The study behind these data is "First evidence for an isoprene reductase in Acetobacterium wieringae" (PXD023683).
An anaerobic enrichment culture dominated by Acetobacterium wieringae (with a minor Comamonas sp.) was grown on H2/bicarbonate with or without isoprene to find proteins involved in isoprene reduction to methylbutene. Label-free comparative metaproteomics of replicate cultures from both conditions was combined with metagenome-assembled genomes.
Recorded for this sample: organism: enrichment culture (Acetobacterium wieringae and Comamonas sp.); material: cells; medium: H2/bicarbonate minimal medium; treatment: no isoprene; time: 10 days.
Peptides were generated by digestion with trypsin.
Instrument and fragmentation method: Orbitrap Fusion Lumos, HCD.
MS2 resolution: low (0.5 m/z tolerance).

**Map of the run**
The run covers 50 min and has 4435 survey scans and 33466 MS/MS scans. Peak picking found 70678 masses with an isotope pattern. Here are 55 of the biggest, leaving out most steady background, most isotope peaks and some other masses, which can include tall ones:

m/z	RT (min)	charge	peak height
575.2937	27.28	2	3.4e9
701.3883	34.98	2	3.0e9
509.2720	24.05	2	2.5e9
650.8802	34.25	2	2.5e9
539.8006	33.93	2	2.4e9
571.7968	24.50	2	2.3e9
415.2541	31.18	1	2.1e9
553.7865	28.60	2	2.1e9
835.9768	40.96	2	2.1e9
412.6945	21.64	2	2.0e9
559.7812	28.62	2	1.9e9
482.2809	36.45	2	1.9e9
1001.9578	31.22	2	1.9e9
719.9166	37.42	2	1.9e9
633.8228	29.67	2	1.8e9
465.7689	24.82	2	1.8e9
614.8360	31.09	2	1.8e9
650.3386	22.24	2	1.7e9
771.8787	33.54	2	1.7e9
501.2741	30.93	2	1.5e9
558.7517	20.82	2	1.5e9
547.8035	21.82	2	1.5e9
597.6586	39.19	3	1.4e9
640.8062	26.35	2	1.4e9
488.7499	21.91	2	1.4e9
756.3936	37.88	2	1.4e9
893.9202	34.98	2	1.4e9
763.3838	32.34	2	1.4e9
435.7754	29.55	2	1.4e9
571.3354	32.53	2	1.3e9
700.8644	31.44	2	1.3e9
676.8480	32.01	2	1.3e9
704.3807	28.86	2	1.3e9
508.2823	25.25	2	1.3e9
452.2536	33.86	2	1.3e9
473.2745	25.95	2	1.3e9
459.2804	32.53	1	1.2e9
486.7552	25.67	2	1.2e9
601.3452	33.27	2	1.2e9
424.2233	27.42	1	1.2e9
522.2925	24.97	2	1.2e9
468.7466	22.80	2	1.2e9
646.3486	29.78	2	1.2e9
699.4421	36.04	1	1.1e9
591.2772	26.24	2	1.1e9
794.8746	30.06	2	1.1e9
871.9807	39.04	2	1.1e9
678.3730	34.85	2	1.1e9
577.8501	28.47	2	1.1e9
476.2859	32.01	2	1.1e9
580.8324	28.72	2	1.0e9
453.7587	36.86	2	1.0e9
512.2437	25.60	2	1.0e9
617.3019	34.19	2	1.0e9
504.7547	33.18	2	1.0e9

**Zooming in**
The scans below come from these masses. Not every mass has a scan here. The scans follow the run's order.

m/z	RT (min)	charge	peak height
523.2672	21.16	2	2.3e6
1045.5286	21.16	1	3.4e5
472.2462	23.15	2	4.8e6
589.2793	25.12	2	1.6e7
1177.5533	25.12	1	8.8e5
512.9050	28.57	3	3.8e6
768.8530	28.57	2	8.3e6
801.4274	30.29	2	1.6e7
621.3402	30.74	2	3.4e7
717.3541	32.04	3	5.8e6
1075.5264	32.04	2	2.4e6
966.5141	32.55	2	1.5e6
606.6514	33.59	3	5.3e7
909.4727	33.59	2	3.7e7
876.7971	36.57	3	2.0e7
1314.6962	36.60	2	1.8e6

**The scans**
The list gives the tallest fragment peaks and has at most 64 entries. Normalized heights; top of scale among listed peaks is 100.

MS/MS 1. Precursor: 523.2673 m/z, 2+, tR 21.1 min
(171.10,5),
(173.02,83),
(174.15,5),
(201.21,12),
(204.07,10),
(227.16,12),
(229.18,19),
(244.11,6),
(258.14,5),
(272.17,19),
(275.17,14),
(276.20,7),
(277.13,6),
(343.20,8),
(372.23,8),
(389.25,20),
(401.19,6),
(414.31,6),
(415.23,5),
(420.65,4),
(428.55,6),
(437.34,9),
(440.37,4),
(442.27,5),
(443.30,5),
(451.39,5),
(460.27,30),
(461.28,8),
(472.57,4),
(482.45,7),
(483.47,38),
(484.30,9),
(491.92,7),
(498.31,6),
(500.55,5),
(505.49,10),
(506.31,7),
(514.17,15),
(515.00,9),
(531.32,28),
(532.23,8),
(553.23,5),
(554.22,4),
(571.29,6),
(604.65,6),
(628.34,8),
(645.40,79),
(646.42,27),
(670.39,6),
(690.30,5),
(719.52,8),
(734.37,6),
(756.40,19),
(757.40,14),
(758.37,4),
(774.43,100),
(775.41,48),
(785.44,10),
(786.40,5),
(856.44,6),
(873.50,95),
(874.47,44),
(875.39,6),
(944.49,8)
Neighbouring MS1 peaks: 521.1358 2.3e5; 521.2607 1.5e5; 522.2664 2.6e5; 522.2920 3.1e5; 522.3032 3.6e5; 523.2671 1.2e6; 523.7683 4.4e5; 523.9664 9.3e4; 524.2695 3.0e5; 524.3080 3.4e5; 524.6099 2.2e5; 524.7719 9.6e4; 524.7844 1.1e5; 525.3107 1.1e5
Sequence: TAVENAANAGK (99%)
Fragment assignments: 774.43 is y8, 873.50 is y9, 173.02 is b2, 645.40 is y7, 775.41 is y8 iso1, 874.47 is y9 iso1, 460.27 is y5, 531.32 is y6, 646.42 is y7 iso1, 389.25 is y4, 272.17 is b3, 756.40 is y8-H2O, 514.17 is precursor-H2O^2+, 275.17 is y3, 204.07 is y2, 437.34 is y9^2+, 461.28 is y5 iso1, 532.23 is y6 iso1, 372.23 is y4-NH3, 628.34 is y7-NH3, 944.49 is y10, 401.19 is b4, 856.44 is y9-NH3, 498.31 is b5-NH3, 244.11 is a3, 442.27 is y5-H2O, 258.14 is y3-NH3

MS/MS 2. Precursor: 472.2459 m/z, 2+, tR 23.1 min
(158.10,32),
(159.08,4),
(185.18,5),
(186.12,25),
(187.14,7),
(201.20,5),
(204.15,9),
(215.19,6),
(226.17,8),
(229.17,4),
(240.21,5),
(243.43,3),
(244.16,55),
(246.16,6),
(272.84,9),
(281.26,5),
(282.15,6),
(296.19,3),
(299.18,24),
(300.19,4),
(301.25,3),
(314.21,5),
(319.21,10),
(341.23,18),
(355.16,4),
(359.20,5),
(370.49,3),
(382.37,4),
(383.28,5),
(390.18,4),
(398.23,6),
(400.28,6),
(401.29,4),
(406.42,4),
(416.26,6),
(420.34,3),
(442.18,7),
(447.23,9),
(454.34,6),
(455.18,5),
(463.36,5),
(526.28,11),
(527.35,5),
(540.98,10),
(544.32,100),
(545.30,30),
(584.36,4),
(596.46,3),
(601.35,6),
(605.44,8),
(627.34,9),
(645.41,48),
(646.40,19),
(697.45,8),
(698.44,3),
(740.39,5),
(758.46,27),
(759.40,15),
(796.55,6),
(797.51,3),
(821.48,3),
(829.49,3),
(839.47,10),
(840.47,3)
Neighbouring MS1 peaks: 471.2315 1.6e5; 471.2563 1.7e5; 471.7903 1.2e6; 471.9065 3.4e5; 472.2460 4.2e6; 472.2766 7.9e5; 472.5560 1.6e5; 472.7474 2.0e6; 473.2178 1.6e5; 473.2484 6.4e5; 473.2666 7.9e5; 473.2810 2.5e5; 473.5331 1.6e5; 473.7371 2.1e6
Sequence: NALTPGADGK (99%)
Fragment assignments: 544.32 is y6, 645.41 is y7, 158.10 is a2, 545.30 is y6 iso1, 758.46 is y8, 186.12 is b2, 299.18 is b3, 646.40 is y7 iso1, 759.40 is y8 iso1, 526.28 is y6-H2O, 319.21 is y3, 447.23 is y5, 272.84 is y6^2+, 627.34 is y7-H2O, 204.15 is y2, 400.28 is b4, 282.15 is b3-NH3, 383.28 is b4-NH3, 281.26 is b3-H2O, 390.18 is y4, 829.49 is y9

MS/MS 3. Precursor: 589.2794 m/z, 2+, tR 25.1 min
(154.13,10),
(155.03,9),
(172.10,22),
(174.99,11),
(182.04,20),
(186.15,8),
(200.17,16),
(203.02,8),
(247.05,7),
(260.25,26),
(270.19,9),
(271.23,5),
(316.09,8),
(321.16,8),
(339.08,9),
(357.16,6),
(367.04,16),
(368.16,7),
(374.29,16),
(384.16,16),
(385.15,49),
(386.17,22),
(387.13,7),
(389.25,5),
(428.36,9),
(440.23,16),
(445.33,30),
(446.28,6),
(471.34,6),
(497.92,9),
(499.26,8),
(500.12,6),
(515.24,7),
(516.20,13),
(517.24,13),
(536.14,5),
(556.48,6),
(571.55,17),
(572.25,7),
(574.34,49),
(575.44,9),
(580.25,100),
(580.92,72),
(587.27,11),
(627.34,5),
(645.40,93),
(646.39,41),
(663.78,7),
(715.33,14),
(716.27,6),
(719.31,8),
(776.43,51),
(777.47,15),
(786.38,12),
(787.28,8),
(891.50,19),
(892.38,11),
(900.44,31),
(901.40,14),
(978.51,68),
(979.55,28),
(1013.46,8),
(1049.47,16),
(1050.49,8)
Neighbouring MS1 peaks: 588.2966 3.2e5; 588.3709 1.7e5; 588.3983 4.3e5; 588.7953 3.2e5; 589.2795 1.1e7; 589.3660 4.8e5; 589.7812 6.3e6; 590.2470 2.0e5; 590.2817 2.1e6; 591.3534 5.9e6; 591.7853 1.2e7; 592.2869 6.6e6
Sequence: QASDMAEANIK (99%)
Fragment assignments: 580.25 is precursor-H2O^2+, 645.40 is y6, 978.51 is y9, 776.43 is y7, 385.15 is b4-NH3, 574.34 is y5, 646.39 is y6 iso1, 900.44 is b9-H2O, 445.33 is y4, 979.55 is y9 iso1, 260.25 is y2, 172.10 is a2, 182.04 is b2-H2O, 891.50 is y8, 1049.47 is y10, 384.16 is b4-H2O, 200.17 is b2, 374.29 is y3, 777.47 is y7 iso1, 715.33 is b7-H2O, 516.20 is b5-NH3, 786.38 is b8-H2O, 892.38 is y8 iso1, 587.27 is b6-NH3, 575.44 is y5 iso1, 270.19 is b3-NH3, 428.36 is y4-NH3, 1050.49 is y10 iso1, 1013.46 is b10-H2O, 515.24 is b5-H2O, 556.48 is y5-H2O, 627.34 is y6-H2O

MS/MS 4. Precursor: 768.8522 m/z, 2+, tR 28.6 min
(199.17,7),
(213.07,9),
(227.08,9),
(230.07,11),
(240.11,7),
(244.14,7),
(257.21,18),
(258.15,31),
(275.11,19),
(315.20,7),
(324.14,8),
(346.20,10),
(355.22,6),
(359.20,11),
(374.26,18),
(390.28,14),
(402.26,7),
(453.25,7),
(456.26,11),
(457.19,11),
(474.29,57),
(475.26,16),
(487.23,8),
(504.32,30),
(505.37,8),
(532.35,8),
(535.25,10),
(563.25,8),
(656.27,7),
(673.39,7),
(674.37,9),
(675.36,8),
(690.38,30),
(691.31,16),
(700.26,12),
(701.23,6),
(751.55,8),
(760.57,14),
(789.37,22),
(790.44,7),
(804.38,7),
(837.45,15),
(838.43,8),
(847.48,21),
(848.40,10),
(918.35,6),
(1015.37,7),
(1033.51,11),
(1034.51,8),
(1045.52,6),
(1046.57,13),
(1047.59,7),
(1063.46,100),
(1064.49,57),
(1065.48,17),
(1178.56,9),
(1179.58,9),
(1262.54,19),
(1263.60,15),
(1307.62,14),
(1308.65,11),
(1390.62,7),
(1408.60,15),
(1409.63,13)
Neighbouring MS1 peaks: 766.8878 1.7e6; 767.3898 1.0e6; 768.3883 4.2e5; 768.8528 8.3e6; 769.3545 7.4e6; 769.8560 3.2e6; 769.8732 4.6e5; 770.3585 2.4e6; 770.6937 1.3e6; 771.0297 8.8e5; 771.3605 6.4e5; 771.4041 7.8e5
Sequence: KTEDPEFWNDQK (99%)
Fragment assignments: 1063.46 is y8, 1064.49 is y8 iso1, 474.29 is b4, 258.15 is y2-NH3, 504.32 is y4, 690.38 is y5, 847.48 is b7, 275.11 is y2, 1262.54 is b10, 257.21 is y2-H2O, 691.31 is y5 iso1, 475.26 is b4 iso1, 837.45 is y6, 1408.60 is y11, 1263.60 is b10 iso1, 390.28 is y3, 1307.62 is y10, 1046.57 is y8-NH3, 1409.63 is y11 iso1, 700.26 is b6, 1308.65 is y10 iso1, 456.26 is b4-H2O, 359.20 is b3, 1033.51 is b8, 230.07 is b2, 848.40 is b7 iso1, 213.07 is b2-NH3, 1178.56 is y9, 532.35 is y8^2+, 487.23 is y4-NH3, 838.43 is y6 iso1, 505.37 is y4 iso1, 1034.51 is b8 iso1, 673.39 is y5-NH3, 1047.59 is y8-NH3 iso1, 1015.37 is b8-H2O, 1045.52 is y8-H2O, 701.23 is b6 iso1

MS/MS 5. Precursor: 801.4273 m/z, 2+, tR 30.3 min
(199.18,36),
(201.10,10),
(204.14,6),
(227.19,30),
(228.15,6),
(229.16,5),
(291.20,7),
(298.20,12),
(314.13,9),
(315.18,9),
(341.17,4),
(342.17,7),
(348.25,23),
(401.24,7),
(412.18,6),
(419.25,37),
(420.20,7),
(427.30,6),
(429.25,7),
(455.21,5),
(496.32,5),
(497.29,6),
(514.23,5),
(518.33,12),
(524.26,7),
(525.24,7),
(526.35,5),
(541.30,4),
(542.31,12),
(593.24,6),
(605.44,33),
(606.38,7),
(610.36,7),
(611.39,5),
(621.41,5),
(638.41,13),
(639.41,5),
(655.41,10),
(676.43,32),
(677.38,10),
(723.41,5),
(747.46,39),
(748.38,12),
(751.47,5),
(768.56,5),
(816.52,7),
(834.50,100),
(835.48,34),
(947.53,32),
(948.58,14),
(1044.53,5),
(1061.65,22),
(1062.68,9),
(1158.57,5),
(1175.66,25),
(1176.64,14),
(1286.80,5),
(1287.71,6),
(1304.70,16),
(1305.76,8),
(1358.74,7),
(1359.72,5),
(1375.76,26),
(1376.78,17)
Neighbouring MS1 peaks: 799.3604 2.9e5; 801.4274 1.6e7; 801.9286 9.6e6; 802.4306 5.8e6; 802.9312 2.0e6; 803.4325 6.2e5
Sequence: LLAENNLSAASVAGSGK (99%)
Fragment assignments: 834.50 is y10, 747.46 is y9, 419.25 is y5, 199.18 is a2, 835.48 is y10 iso1, 605.44 is y7, 676.43 is y8, 947.53 is y11, 227.19 is b2, 1375.76 is y15, 1175.66 is y13, 348.25 is y4, 1061.65 is y12, 1376.78 is y15 iso1, 1304.70 is y14, 948.58 is y11 iso1, 1176.64 is y13 iso1, 638.41 is b6-NH3, 298.20 is b3, 748.38 is y9 iso1, 518.33 is y6, 655.41 is b6, 677.38 is y8 iso1, 1062.68 is y12 iso1, 1305.76 is y14 iso1, 1358.74 is y15-NH3, 291.20 is y3, 524.26 is b5-NH3, 816.52 is y10-H2O, 606.38 is y7 iso1, 401.24 is y5-H2O, 420.20 is y5 iso1, 427.30 is b4, 1287.71 is y14-NH3, 204.14 is y2, 1158.57 is y13-NH3, 639.41 is b6-NH3 iso1, 751.47 is b7-NH3, 1286.80 is y14-H2O, 768.56 is b7, 1044.53 is y12-NH3, 1359.72 is y15-NH3 iso1, 541.30 is b5

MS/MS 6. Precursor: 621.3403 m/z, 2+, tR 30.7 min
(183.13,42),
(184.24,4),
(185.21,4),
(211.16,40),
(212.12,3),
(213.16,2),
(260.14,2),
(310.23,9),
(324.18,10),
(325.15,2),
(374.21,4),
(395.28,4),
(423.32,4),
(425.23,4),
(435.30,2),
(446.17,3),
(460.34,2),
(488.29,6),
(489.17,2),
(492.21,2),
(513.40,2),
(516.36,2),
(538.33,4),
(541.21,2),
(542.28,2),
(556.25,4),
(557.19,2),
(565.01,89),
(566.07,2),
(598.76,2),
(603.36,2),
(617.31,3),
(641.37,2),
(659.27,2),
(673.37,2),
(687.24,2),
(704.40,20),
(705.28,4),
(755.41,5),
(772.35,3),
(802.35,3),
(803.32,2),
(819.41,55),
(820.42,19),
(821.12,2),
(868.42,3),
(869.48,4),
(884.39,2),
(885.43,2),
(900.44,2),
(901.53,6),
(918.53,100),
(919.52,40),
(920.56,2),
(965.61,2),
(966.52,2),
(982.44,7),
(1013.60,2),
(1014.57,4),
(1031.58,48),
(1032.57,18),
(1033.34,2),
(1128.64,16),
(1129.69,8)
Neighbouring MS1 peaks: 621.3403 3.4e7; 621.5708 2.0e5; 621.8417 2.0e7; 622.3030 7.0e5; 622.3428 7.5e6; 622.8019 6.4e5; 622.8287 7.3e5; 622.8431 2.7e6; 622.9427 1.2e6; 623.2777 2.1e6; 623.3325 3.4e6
Sequence: LPIVDSENNLK (99%)
Fragment assignments: 918.53 is y8, 565.01 is y10^2+, 819.41 is y7, 1031.58 is y9, 183.13 is a2, 211.16 is b2, 919.52 is y8 iso1, 704.40 is y6, 820.42 is y7 iso1, 1032.57 is y9 iso1, 1128.64 is y10, 324.18 is b3, 1129.69 is y10 iso1, 982.44 is b9, 901.53 is y8-NH3, 488.29 is y4, 705.28 is y6 iso1, 538.33 is b5, 395.28 is a4, 423.32 is b4, 1014.57 is y9-NH3, 374.21 is y3, 617.31 is y5, 868.42 is b8, 802.35 is y7-NH3, 260.14 is y2, 1013.60 is y9-H2O, 900.44 is y8-H2O, 489.17 is y4 iso1

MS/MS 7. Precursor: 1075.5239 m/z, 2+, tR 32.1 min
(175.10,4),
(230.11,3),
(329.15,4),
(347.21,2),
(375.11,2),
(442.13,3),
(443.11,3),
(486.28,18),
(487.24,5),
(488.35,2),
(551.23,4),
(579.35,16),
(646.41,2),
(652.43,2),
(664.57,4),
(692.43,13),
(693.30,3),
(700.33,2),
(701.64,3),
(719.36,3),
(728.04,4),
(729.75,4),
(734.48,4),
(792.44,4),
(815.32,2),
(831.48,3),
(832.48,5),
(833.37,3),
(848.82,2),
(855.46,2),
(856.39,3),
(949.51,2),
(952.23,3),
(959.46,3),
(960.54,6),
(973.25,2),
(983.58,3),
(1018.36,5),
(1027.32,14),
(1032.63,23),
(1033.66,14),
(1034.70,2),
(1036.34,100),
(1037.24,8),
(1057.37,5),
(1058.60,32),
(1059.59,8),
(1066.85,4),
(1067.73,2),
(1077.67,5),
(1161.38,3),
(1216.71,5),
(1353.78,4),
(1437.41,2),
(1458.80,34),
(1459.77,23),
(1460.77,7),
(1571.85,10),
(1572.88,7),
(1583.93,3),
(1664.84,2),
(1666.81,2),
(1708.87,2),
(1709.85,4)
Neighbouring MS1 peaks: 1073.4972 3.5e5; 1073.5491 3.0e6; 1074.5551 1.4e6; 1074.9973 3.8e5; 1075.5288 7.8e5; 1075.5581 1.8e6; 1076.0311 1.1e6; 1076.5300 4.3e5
Sequence: DNVLHLPAETGSSNNDPTIR (90%)
Fragment assignments: 1458.80 is y14, 1459.77 is y14 iso1, 486.28 is y4, 579.35 is b5, 692.43 is b6, 1571.85 is y15, 1572.88 is y15 iso1, 487.24 is y4 iso1, 1216.71 is b12-H2O, 832.48 is a8, 175.10 is y1, 664.57 is a6, 329.15 is b3, 693.30 is b6 iso1, 230.11 is b2, 442.13 is b4, 1664.84 is b16, 1708.87 is y16

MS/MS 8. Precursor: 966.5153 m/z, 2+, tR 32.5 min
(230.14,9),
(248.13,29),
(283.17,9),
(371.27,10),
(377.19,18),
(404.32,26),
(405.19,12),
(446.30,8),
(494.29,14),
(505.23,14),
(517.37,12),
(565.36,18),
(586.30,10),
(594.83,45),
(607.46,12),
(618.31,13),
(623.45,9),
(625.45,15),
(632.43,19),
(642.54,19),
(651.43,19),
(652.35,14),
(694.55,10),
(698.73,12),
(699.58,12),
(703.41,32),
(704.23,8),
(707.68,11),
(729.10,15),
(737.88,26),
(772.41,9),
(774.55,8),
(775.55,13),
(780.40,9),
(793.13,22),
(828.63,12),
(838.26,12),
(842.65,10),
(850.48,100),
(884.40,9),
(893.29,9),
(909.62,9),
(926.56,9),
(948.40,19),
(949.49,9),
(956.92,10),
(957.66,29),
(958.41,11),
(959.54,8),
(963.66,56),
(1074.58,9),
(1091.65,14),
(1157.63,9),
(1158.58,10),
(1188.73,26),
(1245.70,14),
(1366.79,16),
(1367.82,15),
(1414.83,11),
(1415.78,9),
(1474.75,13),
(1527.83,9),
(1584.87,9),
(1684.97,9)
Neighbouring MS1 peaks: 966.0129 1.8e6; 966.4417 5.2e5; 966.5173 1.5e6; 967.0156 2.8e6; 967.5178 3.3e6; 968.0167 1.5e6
Sequence: KELGHSQETFGSLLGVTK picked at isotope +1 (99%)
Fragment assignments: 248.13 is y2, 404.32 is y4, 793.13 is b15^2+, 651.43 is b12^2+, 565.36 is b5, 1366.79 is y13, 1367.82 is y13 iso1, 652.35 is b6, 517.37 is y5, 1414.83 is b13, 842.65 is b16^2+, 956.92 is precursor-H2O^2+, 371.27 is b3, 230.14 is a2 or y2-H2O, 780.40 is b7, 1157.63 is b10, 1415.78 is b13 iso1, 1584.87 is b15, 1527.83 is b14, 909.62 is b8, 774.55 is y8

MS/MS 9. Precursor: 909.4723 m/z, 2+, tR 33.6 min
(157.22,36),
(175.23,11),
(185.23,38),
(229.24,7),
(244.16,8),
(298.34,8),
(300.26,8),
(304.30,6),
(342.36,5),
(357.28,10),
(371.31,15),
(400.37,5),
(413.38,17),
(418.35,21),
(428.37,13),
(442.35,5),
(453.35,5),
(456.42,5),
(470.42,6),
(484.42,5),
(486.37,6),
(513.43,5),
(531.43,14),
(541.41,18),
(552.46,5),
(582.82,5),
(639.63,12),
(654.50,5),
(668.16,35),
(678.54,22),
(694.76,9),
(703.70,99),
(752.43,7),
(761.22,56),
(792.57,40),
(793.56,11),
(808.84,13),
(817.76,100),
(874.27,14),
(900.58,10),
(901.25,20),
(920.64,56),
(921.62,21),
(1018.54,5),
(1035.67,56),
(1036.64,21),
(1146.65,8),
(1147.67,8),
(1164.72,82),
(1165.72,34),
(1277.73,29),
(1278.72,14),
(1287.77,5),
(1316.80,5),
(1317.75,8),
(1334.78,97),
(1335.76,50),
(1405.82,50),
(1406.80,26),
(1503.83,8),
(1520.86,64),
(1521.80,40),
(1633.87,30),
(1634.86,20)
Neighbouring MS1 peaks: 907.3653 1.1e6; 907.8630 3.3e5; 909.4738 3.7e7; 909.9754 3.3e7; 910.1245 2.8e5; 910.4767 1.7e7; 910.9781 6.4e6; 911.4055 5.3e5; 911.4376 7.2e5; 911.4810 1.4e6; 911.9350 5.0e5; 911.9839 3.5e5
Sequence: AILDAGLEDKNFINER (99%)
Fragment assignments: 817.76 is y14^2+, 703.70 is y12^2+, 1334.78 is y11, 1164.72 is y9, 1520.86 is y13, 920.64 is y7, 761.22 is y13^2+, 1035.67 is y8, 1405.82 is y12, 1335.76 is y11 iso1, 792.57 is y6, 1521.80 is y13 iso1, 185.23 is b2, 157.22 is a2, 668.16 is y11^2+, 1165.72 is y9 iso1, 1633.87 is y14, 1277.73 is y10, 1406.80 is y12 iso1, 678.54 is y5, 921.62 is y7 iso1, 1036.64 is y8 iso1, 418.35 is y3, 1634.86 is y14 iso1, 541.41 is b6, 413.38 is b4, 531.43 is y4, 1278.72 is y10 iso1, 874.27 is y15^2+, 639.63 is y10^2+, 793.56 is y6 iso1, 175.23 is y1, 900.58 is precursor-H2O^2+, 1147.67 is y9-NH3, 1503.83 is y13-NH3, 1317.75 is y11-NH3, 298.34 is b3, 1146.65 is y9-H2O, 304.30 is y2, 484.42 is b5, 1018.54 is y8-NH3, 456.42 is a5, 1287.77 is b12, 654.50 is b7, 400.37 is y3-H2O, 582.82 is y9^2+, 1316.80 is y11-H2O

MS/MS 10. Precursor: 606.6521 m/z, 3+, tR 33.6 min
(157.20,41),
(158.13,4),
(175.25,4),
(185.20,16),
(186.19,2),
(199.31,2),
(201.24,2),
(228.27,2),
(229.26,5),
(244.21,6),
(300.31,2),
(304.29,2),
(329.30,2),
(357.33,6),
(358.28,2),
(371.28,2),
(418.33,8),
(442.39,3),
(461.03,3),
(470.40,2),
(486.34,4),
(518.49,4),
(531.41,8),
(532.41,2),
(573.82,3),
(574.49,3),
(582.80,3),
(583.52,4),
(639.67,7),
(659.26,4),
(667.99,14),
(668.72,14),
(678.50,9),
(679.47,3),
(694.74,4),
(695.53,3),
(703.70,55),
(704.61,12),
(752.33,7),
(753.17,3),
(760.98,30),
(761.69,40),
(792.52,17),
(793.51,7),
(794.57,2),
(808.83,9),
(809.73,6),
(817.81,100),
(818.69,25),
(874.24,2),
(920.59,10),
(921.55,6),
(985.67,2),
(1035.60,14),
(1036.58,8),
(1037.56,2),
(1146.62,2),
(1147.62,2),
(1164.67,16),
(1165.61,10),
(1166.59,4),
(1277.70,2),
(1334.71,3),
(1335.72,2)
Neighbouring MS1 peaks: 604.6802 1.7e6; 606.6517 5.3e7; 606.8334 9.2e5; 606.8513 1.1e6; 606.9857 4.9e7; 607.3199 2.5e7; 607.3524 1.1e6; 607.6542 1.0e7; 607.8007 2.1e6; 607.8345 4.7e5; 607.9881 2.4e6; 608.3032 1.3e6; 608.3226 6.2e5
Same neutral mass as scan 9, at another charge and at about the same time. Shared peaks include that scan's y10, y10^2+, y11, y11^2+, y12^2+, y13^2+, y14^2+ and y15^2+.
Sequence: AILDAGLEDKNFINER (99%)
Fragment assignments: 817.81 is y14^2+, 703.70 is y12^2+, 157.20 is a2 or y1-H2O, 760.98 is y13^2+, 792.52 is y6, 185.20 is b2, 1164.67 is y9, 1035.60 is y8, 667.99 is y11^2+, 1165.61 is y9 iso1, 920.59 is y7, 678.50 is y5, 808.83 is y14-H2O^2+ or y14-NH3^2+, 1036.58 is y8 iso1, 531.41 is y4, 418.33 is y3, 793.51 is y6 iso1, 639.67 is y10^2+, 921.55 is y7 iso1, 175.25 is y1, 518.49 is y8^2+, 1334.71 is y11, 582.80 is y9^2+, 679.47 is y5 iso1, 461.03 is y7^2+, 1147.62 is y9-NH3, 532.41 is y4 iso1, 1335.72 is y11 iso1, 874.24 is y15^2+, 1277.70 is y10, 304.29 is y2

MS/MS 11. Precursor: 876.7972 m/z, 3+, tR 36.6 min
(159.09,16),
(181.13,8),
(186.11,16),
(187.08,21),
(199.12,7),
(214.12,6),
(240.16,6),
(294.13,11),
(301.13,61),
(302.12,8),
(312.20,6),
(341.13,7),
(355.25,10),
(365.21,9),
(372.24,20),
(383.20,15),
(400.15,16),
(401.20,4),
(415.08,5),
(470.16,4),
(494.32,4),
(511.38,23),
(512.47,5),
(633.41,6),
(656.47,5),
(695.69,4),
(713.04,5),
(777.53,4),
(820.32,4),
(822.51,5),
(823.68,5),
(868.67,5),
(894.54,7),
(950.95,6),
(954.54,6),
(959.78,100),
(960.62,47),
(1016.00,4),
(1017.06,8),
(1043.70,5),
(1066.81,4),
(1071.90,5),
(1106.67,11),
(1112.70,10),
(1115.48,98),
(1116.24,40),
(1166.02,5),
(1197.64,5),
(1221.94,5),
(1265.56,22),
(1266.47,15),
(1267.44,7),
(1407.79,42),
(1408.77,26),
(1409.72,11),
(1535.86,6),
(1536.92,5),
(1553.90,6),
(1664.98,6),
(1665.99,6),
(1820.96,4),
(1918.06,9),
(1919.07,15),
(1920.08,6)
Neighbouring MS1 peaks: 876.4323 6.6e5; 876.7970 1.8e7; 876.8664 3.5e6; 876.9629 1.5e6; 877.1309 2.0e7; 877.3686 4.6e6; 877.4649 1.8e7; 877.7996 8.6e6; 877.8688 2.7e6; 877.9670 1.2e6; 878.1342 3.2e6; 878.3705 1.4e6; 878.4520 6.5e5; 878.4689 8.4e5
Sequence: SVNVPTIPGVEKPITSDSEALEFAK (99%)
Fragment assignments: 959.78 is y18^2+, 1115.48 is y21^2+, 301.13 is b3, 1407.79 is y13, 1408.77 is y13 iso1, 187.08 is b2, 372.24 is a4, 159.09 is a2, 400.15 is b4, 383.20 is b4-NH3, 1918.06 is y18, 365.21 is y3, 894.54 is y8, 1535.86 is y14, 1536.92 is y14 iso1, 494.32 is y4, 401.20 is b4 iso1, 1820.96 is y17, 1066.81 is y20^2+, 1016.00 is y19^2+

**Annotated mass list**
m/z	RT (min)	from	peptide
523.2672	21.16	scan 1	TAVENAANAGK
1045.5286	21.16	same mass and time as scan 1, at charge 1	TAVENAANAGK
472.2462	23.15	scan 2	NALTPGADGK
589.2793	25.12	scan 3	QASDMAEANIK
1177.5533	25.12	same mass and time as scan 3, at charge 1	QASDMAEANIK
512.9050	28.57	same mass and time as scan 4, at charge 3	KTEDPEFWNDQK
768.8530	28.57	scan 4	KTEDPEFWNDQK
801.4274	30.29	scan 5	LLAENNLSAASVAGSGK
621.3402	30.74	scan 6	LPIVDSENNLK
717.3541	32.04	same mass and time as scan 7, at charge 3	DNVLHLPAETGSSNNDPTIR
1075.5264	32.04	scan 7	DNVLHLPAETGSSNNDPTIR
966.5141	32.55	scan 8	KELGHSQETFGSLLGVTK picked at isotope +1
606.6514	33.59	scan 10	AILDAGLEDKNFINER
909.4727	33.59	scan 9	AILDAGLEDKNFINER
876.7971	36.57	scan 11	SVNVPTIPGVEKPITSDSEALEFAK
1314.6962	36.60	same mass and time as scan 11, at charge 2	SVNVPTIPGVEKPITSDSEALEFAK